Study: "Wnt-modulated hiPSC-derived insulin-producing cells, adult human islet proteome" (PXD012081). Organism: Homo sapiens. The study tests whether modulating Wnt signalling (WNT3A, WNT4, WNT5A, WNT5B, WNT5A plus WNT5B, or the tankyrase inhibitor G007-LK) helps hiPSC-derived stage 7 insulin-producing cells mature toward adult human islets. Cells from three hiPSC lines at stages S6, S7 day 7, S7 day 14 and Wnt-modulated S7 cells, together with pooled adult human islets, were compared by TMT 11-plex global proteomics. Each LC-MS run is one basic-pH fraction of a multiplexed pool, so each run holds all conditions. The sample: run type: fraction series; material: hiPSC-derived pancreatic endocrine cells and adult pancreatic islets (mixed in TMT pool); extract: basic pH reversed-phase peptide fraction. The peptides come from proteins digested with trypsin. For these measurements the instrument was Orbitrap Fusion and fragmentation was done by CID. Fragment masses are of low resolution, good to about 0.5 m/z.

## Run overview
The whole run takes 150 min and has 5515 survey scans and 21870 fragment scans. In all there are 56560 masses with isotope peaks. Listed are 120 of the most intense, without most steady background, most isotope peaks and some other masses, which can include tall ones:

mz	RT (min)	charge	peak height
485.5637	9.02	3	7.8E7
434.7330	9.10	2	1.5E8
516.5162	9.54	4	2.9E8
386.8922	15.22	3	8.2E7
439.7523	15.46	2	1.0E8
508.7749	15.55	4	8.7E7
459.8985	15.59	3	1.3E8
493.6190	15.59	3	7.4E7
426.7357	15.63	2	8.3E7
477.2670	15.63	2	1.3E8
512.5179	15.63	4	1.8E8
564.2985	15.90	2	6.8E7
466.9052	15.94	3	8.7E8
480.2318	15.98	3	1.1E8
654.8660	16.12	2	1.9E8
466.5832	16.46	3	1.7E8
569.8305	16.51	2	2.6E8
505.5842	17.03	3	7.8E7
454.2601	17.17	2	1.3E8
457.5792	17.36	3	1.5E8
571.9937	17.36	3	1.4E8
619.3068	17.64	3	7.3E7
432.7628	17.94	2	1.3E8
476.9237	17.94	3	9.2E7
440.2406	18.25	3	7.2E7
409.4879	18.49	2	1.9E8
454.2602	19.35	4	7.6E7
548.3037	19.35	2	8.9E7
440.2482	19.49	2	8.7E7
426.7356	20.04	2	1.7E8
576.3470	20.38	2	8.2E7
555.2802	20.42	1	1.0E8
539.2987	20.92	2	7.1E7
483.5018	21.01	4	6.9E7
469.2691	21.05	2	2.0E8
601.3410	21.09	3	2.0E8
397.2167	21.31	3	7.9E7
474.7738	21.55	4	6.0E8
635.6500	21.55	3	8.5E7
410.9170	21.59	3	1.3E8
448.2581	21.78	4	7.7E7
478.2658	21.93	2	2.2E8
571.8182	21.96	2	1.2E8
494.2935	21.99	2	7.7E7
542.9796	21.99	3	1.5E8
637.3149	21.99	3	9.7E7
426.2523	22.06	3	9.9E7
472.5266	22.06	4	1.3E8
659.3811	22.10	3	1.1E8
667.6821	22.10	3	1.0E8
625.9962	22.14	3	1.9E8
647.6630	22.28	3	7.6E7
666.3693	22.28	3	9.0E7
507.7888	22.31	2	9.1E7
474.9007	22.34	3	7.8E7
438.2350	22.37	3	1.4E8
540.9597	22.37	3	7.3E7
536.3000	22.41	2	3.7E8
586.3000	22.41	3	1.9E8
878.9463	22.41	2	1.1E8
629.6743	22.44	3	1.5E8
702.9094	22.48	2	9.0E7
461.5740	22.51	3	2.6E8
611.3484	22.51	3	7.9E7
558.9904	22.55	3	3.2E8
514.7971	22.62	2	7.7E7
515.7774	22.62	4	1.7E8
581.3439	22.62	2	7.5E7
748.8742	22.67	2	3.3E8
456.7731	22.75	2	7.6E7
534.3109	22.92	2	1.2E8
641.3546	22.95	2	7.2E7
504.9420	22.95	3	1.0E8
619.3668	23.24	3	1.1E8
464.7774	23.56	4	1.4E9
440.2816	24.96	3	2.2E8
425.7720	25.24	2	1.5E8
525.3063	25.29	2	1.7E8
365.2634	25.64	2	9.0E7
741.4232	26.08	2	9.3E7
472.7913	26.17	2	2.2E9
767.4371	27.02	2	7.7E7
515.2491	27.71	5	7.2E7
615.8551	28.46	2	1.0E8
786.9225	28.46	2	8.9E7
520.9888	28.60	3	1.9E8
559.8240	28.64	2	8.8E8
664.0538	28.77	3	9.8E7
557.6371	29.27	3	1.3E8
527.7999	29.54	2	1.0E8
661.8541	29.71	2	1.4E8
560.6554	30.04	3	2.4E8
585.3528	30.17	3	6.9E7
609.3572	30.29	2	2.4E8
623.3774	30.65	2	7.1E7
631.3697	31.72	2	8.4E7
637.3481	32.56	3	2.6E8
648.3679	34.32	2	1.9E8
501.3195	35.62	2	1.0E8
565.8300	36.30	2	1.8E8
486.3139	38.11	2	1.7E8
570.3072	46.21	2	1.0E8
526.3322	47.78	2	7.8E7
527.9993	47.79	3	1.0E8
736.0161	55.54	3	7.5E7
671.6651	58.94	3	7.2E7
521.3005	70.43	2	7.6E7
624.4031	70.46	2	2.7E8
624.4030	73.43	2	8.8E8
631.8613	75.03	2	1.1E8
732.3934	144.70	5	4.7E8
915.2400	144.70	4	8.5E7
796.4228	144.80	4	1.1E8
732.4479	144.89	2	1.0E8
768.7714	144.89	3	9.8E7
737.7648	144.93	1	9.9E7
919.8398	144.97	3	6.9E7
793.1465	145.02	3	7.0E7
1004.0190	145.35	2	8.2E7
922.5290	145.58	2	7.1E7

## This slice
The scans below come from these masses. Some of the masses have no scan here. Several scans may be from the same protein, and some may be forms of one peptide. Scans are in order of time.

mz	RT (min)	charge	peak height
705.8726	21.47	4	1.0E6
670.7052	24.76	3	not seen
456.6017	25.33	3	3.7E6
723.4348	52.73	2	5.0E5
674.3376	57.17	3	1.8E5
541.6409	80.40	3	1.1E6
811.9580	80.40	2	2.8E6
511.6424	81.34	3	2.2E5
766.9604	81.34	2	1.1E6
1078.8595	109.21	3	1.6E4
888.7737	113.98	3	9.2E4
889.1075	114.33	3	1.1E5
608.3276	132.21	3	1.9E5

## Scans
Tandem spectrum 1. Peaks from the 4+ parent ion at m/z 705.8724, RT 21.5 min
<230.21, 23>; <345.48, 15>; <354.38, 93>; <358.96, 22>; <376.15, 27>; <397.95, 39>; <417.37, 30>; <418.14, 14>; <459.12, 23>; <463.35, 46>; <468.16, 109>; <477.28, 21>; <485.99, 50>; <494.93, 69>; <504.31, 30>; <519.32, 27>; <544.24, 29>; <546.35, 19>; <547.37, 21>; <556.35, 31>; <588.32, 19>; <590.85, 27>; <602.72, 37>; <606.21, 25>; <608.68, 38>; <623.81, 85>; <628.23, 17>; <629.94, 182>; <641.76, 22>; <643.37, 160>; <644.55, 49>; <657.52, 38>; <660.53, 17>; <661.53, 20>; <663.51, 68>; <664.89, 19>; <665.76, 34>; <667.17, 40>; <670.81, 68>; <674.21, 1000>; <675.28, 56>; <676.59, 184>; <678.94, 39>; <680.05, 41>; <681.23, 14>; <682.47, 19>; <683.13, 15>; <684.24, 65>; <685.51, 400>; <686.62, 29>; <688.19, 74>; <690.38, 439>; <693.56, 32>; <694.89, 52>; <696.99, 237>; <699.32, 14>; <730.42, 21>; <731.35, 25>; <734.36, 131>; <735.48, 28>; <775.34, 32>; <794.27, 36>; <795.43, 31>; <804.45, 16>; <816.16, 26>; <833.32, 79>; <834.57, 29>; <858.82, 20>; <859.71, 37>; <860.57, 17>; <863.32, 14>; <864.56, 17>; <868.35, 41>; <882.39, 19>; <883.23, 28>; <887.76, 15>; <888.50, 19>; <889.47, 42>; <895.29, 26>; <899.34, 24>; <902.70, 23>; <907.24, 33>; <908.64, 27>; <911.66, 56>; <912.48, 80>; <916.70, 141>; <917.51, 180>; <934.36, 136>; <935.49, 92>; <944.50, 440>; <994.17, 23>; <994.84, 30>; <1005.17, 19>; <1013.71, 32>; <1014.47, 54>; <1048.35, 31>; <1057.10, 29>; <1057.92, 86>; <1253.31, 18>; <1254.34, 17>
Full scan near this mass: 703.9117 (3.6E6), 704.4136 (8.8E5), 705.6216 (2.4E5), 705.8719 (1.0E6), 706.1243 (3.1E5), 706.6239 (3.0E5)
Annotated peaks:
ion	m/z
y1 +K[+229.1629]	376.15
y2 +S	463.35
y4 2+ +PM[+15.9949]	354.38
y5 +S	794.27
y13 3+	629.94
b3 +[+229.1629]-STT	519.32
b4 +S	606.21
b5 +Q	734.36
b6 +V	833.32
b7 +T	934.36
b13 2+	916.70
b15 3+ +GH	676.59
b16 2+ +S	1057.92
y13-H2O 3+	623.81
y15-H2O 3+ or y4-NH3	690.38
b5 isotope	735.48
b7 isotope	935.49
Plausible peptides:
1. [+229.1629]-STTSQVTPAEEK[+229.1629]DGHSPM[+15.9949]SK[+229.1629], 99%
From: Microtubule-associated protein 1A (MAP1A, P78559)

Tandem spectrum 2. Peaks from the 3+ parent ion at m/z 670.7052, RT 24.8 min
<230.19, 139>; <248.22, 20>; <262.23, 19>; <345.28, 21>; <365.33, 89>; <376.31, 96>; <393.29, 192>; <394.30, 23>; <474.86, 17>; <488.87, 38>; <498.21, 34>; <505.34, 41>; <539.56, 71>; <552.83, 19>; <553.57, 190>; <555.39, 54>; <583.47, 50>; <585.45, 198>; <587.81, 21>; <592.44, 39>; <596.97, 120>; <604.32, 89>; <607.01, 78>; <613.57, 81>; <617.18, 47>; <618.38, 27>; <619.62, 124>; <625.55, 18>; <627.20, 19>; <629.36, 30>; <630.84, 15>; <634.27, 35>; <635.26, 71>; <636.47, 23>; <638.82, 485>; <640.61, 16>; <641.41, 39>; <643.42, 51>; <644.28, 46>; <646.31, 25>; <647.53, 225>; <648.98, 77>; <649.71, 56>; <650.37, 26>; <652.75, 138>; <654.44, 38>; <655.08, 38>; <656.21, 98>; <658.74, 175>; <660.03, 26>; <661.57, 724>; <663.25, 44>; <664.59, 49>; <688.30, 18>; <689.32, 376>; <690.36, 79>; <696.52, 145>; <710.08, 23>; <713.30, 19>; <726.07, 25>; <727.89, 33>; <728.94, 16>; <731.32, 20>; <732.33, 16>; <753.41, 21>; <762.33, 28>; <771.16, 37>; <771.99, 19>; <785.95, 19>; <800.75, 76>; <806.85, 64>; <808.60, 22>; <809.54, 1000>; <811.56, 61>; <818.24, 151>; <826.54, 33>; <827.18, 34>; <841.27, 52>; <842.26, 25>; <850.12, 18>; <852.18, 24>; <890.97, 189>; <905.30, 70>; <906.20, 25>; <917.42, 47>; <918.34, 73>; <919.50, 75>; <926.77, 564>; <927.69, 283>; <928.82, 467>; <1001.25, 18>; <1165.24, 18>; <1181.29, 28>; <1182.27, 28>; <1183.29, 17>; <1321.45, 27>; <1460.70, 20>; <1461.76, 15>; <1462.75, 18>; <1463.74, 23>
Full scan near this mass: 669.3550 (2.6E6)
Annotated peaks:
ion	m/z
y1 +K[+229.1629]	376.31
y2 +E	505.34
y3 +S	592.44
y4 +P	689.32
y8 2+	696.52
y10 2+ +PE	809.54
b1 +[+229.1629]-Y	393.29
b4 2+ +PEK[+229.1629]	488.87
b5 2+ +E	553.57
b6 2+ +S	596.97
b7 2+ +E	661.57
b8 2+ +P	710.08
b9 2+ +S	753.41
b10 2+ +E	818.24
a1	365.33
b7-H2O 2+ or b7-NH3 2+	652.75
b1 isotope	394.30
y4 isotope	690.36
Plausible peptides:
1. [+229.1629]-YPEK[+229.1629]ESEPSEK[+229.1629], 99%
From: E3 ubiquitin-protein ligase RBBP6 (RBBP6, Q7Z6E9)

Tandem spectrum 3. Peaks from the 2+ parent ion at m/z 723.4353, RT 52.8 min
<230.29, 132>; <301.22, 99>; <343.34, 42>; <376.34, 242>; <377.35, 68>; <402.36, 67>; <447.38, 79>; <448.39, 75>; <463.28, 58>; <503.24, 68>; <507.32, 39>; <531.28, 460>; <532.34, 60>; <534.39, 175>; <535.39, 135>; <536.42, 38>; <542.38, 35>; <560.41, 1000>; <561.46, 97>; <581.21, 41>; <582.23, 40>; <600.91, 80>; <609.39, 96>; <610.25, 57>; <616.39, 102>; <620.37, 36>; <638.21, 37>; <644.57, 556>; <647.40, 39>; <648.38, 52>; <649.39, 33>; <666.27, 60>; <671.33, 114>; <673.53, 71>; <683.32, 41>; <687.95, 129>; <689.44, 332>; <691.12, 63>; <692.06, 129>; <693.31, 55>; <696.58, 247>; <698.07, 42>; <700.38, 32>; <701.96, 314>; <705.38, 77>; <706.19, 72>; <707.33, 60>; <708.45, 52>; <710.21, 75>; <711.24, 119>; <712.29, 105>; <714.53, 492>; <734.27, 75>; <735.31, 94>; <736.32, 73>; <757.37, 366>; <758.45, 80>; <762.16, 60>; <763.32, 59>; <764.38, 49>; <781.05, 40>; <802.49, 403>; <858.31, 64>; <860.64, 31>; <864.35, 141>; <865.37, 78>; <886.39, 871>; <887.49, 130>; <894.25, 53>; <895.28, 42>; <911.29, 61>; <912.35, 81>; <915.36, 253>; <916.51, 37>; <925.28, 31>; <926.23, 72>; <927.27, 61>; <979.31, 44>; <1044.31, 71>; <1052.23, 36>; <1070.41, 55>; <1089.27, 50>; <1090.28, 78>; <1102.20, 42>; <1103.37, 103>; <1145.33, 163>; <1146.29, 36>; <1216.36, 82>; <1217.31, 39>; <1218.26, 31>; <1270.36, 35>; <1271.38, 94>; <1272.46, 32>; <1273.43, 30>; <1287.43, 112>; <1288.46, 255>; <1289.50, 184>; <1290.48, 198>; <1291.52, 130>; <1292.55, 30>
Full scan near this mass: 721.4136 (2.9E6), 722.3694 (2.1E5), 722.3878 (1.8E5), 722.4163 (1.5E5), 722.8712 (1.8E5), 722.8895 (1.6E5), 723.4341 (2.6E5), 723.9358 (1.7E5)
Annotated peaks:
ion	m/z
y1 +K[+229.1629]	376.34
y2 +S	463.28
y3 +P	560.41
y4 +E	689.44
y5 +I	802.49
y6 +I	915.36
b1 +[+229.1629]-A	301.22
b2 +T	402.36
b3 +E	531.28
b4 +I	644.57
b5 +I	757.37
b6 +E	886.39
y3-H2O	542.38
y4-H2O	671.33
a3	503.24
a4	616.39
precursor-H2O 2+	714.53
y1 isotope	377.35
b3 isotope	532.34
y3 isotope	561.46
b5 isotope	758.45
b6 isotope	887.49
y6 isotope	916.51
Plausible peptides:
1. [+229.1629]-ATEIIEPSK[+229.1629], 99%
From: Broad substrate specificity ATP-binding cassette transporter ABCG2 (ABCG2, Q9UNQ0)

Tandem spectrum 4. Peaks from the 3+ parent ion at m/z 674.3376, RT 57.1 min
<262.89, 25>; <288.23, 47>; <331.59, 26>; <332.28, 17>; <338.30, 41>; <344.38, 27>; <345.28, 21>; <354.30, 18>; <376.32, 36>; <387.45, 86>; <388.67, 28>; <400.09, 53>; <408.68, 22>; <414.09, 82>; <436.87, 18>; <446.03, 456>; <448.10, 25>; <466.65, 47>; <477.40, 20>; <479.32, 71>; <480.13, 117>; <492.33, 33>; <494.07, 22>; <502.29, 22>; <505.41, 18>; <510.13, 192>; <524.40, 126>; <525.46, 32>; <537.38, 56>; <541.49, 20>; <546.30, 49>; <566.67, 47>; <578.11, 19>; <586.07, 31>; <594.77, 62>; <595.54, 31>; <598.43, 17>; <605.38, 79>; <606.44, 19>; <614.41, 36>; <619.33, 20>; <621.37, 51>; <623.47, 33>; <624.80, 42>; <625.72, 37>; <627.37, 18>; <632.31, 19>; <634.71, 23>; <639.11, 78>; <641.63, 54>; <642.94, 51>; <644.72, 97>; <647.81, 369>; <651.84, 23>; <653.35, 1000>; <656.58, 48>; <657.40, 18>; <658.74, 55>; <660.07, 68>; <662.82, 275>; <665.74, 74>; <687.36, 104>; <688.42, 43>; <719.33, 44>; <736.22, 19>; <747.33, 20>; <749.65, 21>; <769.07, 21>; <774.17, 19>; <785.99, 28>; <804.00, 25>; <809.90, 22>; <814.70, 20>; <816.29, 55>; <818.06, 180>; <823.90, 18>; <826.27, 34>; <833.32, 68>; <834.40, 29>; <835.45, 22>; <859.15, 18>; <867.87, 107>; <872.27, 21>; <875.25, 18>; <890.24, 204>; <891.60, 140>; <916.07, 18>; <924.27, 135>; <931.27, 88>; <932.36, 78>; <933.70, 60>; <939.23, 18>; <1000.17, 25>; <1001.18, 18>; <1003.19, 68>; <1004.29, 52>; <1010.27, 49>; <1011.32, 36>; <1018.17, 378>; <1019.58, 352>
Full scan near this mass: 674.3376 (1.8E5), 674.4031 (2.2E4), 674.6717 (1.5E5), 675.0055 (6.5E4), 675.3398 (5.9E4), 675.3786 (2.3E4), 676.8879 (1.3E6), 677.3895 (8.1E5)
Annotated peaks:
ion	m/z
y2 +IR	288.23
y3 +V	387.45
y4 +H	524.40
y5 +Y	687.36
y7 +DE	931.27
y8 2+ +S	510.13
b2 +[+229.1629]-DM[+15.9949]	492.33
b3 +L	605.38
b5 +GG	719.33
b6 +N	833.32
b7 +G	890.24
b7 2+	446.03
b13 2+	818.06
b14 2+ +V	867.87
b15 2+ +I	924.27
y4 isotope	525.46
b3 isotope	606.44
y5 isotope	688.42
b6 isotope	834.40
Plausible peptides:
1. [+229.1629]-DM[+15.9949]LGGNGISDEYHVIR, 99%
From: Glutaryl-CoA dehydrogenase, mitochondrial (GCDH, Q92947)

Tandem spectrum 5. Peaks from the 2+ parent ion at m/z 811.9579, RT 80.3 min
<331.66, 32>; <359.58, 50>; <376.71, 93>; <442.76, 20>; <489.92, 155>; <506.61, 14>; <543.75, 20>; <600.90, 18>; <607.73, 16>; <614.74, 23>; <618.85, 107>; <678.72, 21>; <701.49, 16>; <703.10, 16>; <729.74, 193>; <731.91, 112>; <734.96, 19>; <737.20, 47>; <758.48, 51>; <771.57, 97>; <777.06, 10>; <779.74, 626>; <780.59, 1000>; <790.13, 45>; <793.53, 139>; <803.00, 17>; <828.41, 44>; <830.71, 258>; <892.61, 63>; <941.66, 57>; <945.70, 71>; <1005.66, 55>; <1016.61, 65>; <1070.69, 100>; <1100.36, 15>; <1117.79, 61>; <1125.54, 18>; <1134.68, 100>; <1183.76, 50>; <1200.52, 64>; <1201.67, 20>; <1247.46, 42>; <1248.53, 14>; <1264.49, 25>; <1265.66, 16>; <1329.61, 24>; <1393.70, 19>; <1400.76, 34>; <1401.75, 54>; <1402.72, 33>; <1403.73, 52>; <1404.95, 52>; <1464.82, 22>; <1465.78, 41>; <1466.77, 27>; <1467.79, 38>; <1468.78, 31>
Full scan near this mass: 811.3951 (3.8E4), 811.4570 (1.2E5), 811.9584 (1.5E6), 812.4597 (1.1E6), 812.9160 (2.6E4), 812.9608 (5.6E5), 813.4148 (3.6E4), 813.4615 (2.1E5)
Annotated peaks:
ion	m/z
y5	830.71
y6 +D	945.70
y8 +TA	1117.79
b5	793.53
b6 +V	892.61
b7 +I	1005.66
b8 +E	1134.68
Plausible peptides:
1. [+229.1629]-EM[+15.9949]TADVIELK[+229.1629], 99%
From: Isoleucine--tRNA ligase, mitochondrial (IARS2, Q9NSE4)

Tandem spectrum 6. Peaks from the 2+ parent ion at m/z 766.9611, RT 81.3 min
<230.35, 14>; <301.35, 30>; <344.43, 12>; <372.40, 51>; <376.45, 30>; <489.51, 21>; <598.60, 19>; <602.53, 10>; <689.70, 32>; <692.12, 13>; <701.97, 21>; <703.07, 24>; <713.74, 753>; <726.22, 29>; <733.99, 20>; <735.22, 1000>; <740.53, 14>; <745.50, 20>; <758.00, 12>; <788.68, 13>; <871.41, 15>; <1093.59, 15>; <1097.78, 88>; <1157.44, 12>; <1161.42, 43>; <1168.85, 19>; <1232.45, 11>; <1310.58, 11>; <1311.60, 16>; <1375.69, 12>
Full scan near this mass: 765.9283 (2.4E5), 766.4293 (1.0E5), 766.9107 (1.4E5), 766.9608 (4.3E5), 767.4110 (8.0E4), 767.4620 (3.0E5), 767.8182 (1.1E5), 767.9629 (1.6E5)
Annotated peaks:
ion	m/z
y1 +K[+229.1629]	376.45
y2 +L	489.51
y4 +SL	689.70
b1 +[+229.1629]-A	301.35
b2 +A	372.40
b5 +PEM[+15.9949]	745.50
a2	344.43
Plausible peptides:
1. [+229.1629]-AAPEM[+15.9949]VSLLK[+229.1629], 90%
From: Glutaryl-CoA dehydrogenase, mitochondrial (GCDH, Q92947)

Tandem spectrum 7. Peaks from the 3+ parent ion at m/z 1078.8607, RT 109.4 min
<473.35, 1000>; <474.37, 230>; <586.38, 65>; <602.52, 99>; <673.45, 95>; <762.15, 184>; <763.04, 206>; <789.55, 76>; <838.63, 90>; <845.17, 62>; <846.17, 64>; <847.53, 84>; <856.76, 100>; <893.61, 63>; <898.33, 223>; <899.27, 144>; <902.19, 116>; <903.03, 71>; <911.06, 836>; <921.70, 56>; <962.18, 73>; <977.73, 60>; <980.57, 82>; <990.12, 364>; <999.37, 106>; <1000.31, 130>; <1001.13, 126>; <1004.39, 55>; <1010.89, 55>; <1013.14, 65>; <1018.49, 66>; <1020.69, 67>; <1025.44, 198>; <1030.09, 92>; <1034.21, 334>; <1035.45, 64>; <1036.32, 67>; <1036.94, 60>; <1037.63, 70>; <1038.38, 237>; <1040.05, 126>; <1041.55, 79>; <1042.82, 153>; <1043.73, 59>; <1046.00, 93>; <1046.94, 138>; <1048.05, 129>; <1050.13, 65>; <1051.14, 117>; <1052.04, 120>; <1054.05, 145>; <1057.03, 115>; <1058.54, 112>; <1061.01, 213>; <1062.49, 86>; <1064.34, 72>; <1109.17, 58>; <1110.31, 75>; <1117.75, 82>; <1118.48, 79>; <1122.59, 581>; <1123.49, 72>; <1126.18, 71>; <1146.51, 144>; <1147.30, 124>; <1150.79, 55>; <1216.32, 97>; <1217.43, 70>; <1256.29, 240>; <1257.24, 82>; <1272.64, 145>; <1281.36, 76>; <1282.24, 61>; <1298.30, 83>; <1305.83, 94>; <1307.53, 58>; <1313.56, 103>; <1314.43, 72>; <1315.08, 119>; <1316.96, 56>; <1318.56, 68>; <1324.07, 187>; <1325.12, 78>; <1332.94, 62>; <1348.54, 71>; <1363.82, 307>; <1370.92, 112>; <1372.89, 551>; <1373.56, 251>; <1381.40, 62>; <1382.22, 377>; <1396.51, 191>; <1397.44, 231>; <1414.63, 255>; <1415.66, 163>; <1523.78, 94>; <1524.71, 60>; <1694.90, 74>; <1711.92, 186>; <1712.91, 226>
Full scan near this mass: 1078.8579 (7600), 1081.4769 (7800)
Annotated peaks:
ion	m/z
y2 +PK[+229.1629]	473.35
y3 +L	586.38
y4 +S	673.45
y6 +PQ	898.33
y7 +T	999.37
y12	1523.78
y15 2+ +PTV	911.06
y17 2+ +GT	990.12
y20 2+ +PSE	1146.51
y24 2+	1373.56
b4	602.52
b11	1313.56
b12 +T	1414.63
b15 +PTV	1711.92
b15 2+	856.76
b19 2+	1038.38
b20 2+ +C[+57.0215]	1118.48
b15-H2O 2+	847.53
b23-H2O 2+	1272.64
b25-H2O 2+	1372.89
y2 isotope	474.37
y6 isotope	899.27
b11 isotope	1314.43
b12 isotope	1415.66
y12 isotope	1524.71
b15 isotope	1712.91
Plausible peptides:
1. [+229.1629]-TASISSS[+79.9663]PSEGTPTVGSYGC[+57.0215]TPQSLPK[+229.1629], 50%
2. [+229.1629]-TASIS[+79.9663]SSPSEGTPTVGSYGC[+57.0215]TPQSLPK[+229.1629], 15%
3. [+229.1629]-TAS[+79.9663]ISSSPSEGTPTVGSYGC[+57.0215]TPQSLPK[+229.1629], 10%
4. [+229.1629]-TASISS[+79.9663]SPSEGTPTVGSYGC[+57.0215]TPQSLPK[+229.1629], 10%
From: La-related protein 1 (LARP1, Q6PKG0)

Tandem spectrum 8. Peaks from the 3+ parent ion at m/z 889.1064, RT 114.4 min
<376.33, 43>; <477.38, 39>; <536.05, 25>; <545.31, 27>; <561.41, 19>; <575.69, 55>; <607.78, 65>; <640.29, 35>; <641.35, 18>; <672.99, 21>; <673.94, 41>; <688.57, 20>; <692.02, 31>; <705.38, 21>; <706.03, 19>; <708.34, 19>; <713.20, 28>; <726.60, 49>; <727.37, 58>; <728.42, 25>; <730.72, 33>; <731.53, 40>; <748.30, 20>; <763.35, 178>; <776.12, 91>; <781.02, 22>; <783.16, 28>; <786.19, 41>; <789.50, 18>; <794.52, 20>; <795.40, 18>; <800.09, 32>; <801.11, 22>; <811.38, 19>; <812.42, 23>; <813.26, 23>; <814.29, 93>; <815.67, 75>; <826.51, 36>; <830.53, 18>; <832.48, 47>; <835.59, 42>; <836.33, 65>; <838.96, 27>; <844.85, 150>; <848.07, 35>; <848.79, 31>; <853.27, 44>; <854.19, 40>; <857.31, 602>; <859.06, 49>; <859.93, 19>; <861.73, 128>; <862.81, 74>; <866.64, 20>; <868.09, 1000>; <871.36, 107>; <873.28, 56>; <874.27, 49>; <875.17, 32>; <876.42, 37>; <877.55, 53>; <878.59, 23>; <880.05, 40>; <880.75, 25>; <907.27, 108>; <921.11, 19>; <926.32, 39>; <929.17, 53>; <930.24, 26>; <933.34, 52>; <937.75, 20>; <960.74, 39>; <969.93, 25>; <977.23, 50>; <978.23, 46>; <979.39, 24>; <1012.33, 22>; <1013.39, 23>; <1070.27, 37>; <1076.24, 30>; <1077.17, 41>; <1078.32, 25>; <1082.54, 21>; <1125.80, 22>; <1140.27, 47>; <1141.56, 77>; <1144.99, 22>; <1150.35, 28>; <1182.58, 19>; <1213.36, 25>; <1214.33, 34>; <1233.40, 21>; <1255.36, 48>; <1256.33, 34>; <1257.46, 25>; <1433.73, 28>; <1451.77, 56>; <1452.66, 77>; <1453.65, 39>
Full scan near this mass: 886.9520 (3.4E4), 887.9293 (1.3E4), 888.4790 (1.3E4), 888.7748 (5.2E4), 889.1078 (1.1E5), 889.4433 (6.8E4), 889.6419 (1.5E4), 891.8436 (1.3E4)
Annotated peaks:
ion	m/z
y3 +YTK[+229.1629]	640.29
y4 +S	727.37
y5 +S	814.29
y6 +Y	977.23
y8 +DY	1255.36
y12 2+	868.09
b4	713.20
b8	1213.36
b11 2+ +PVD	763.35
b12 2+ +Y	844.85
y3 isotope	641.35
y4 isotope	728.42
y8 isotope	1256.33
Plausible peptides:
1. [+229.1629]-WSPLSEM[+15.9949]HPVDYYSSYTK[+229.1629] selected as M+1, 95%
From: Arylsulfatase K (ARSK, Q6UWY0)

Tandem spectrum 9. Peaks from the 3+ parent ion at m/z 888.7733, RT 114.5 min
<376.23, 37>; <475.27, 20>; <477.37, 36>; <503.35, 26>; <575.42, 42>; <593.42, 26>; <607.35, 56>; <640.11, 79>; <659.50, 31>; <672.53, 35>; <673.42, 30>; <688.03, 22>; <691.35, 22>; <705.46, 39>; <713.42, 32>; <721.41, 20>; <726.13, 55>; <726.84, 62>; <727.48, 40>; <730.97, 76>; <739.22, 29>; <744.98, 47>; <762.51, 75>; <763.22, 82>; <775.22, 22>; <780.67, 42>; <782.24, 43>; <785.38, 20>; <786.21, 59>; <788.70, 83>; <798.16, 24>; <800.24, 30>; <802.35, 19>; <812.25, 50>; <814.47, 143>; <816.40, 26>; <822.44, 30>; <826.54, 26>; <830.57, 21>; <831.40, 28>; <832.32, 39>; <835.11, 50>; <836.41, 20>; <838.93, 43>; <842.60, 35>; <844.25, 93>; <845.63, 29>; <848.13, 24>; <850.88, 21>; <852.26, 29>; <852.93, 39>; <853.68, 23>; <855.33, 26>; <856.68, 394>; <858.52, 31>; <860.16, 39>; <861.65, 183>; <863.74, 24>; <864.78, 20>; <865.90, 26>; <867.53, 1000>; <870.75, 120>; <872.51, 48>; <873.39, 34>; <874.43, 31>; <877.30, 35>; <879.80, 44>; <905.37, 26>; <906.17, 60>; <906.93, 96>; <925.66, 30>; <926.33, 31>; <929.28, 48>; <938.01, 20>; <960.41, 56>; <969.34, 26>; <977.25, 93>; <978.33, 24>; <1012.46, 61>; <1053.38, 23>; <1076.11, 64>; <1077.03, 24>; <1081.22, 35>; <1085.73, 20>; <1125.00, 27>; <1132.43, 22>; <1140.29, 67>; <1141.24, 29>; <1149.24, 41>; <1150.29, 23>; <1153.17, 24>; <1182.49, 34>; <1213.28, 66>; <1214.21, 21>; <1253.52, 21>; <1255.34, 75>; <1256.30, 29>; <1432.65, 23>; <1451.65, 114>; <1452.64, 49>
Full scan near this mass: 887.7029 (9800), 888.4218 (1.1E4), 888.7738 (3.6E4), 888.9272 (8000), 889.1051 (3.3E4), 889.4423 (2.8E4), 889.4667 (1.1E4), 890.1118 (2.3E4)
Annotated peaks:
ion	m/z
y3 +YTK[+229.1629]	640.11
y5 +SS	814.47
y6 +Y	977.25
y7 +Y	1140.29
y8 +D	1255.34
y10 +PV	1451.65
b5	800.24
b6 +E	929.28
b8 +M[+15.9949]H	1213.28
b11 2+ +PVD	763.22
b12 2+ +Y	844.25
y6 isotope	978.33
y7 isotope	1141.24
b8 isotope	1214.21
y8 isotope	1256.30
y10 isotope	1452.64
Plausible peptides:
1. [+229.1629]-WSPLSEM[+15.9949]HPVDYYSSYTK[+229.1629], 99%
From: Arylsulfatase K (ARSK, Q6UWY0)

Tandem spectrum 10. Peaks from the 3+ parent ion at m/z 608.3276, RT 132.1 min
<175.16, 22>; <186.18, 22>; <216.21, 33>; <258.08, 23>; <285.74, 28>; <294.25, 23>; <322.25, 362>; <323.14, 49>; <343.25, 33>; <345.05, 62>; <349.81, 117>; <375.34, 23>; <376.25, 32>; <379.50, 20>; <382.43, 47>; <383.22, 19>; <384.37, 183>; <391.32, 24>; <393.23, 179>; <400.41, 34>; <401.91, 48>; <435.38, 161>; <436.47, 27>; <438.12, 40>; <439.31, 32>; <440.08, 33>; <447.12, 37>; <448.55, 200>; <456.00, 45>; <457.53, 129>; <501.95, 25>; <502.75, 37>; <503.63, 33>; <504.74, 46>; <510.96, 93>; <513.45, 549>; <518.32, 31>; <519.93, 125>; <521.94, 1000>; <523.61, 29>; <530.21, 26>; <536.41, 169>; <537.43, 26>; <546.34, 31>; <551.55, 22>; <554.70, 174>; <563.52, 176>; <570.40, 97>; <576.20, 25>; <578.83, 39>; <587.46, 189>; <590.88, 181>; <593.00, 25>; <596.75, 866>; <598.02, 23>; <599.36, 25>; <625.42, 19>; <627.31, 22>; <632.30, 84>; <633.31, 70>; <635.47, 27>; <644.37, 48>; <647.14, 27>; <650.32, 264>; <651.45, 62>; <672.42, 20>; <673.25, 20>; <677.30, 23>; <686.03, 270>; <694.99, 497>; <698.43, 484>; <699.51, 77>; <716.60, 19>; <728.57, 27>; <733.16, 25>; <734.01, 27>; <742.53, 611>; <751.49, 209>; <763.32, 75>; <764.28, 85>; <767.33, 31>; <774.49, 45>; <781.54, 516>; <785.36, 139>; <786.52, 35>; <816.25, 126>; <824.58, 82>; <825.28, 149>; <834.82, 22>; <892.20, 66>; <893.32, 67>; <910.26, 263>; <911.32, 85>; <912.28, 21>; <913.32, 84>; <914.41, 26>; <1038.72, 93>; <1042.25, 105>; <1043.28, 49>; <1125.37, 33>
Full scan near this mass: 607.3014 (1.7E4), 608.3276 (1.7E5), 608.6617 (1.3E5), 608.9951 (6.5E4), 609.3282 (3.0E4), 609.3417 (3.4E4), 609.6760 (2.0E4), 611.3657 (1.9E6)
Annotated peaks:
ion	m/z
y1 +R	175.16
y2 +F	322.25
y3 +L	435.38
y4 +T	536.41
y5 +N	650.32
y6 +M	781.54
y7 +E	910.26
y7 2+	456.00
y8 +Q	1038.72
y8 2+	519.93
y9 2+ +S	563.52
y10 2+ +Q	627.31
b1 +[+229.1629]-L	343.25
b2 +G	400.41
b3 +I	513.45
b4 +G	570.40
b5 +Q	698.43
b5 2+	349.81
b6 +S	785.36
b7 2+ +Q	457.53
b8 2+ +E	521.94
b9 2+ +M	587.46
b11 2+ +NT	694.99
b12 2+ +L	751.49
b13 2+ +F	825.28
y4-H2O	518.32
y8-H2O 2+	510.96
b7-H2O 2+	448.55
b11-H2O 2+	686.03
b12-H2O 2+	742.53
b13-H2O 2+	816.25
y3 isotope	436.47
y4 isotope	537.43
y5 isotope	651.45
b5 isotope	699.51
b6 isotope	786.52
y7 isotope	911.32
Plausible peptides:
1. [+229.1629]-LGIGQSQEMNTLFR, 99%
From: La-related protein 1 (LARP1, Q6PKG0) (or a close relative)

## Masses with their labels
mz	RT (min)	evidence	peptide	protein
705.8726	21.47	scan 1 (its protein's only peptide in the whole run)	[+229.1629]-STTSQVTPAEEK[+229.1629]DGHSPM[+15.9949]SK[+229.1629]	MAP1A (rests on one peptide)
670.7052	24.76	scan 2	[+229.1629]-YPEK[+229.1629]ESEPSEK[+229.1629]	RBBP6
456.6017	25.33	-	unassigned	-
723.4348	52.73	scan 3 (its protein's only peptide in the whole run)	[+229.1629]-ATEIIEPSK[+229.1629]	ABCG2 (rests on one peptide)
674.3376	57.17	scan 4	[+229.1629]-DM[+15.9949]LGGNGISDEYHVIR	GCDH
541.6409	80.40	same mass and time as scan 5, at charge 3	[+229.1629]-EM[+15.9949]TADVIELK[+229.1629]	IARS2
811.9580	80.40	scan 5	[+229.1629]-EM[+15.9949]TADVIELK[+229.1629]	IARS2
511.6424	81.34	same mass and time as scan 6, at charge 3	[+229.1629]-AAPEM[+15.9949]VSLLK[+229.1629]	GCDH
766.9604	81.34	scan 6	[+229.1629]-AAPEM[+15.9949]VSLLK[+229.1629]	GCDH
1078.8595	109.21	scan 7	[+229.1629]-TASISSS[+79.9663]PSEGTPTVGSYGC[+57.0215]TPQSLPK[+229.1629] (site uncertain)	LARP1
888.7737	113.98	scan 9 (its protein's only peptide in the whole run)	[+229.1629]-WSPLSEM[+15.9949]HPVDYYSSYTK[+229.1629]	ARSK (rests on one peptide)
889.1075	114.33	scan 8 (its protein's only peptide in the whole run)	[+229.1629]-WSPLSEM[+15.9949]HPVDYYSSYTK[+229.1629] selected as M+1	ARSK (rests on one peptide)
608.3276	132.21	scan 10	[+229.1629]-LGIGQSQEMNTLFR	LARP1 (or a close relative)

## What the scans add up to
- Scans 4 and 6: 2 peptides of Glutaryl-CoA dehydrogenase, mitochondrial (GCDH, Q92947). These scans cover residues 362-371 and 387-402 of its 438 residues.
- Scans 7 and 10: 2 peptides of La-related protein 1 (LARP1, Q6PKG0). These scans cover residues 845-871 and 904-917 of its 1096 residues. 1 of the peptides could also come from a close relative.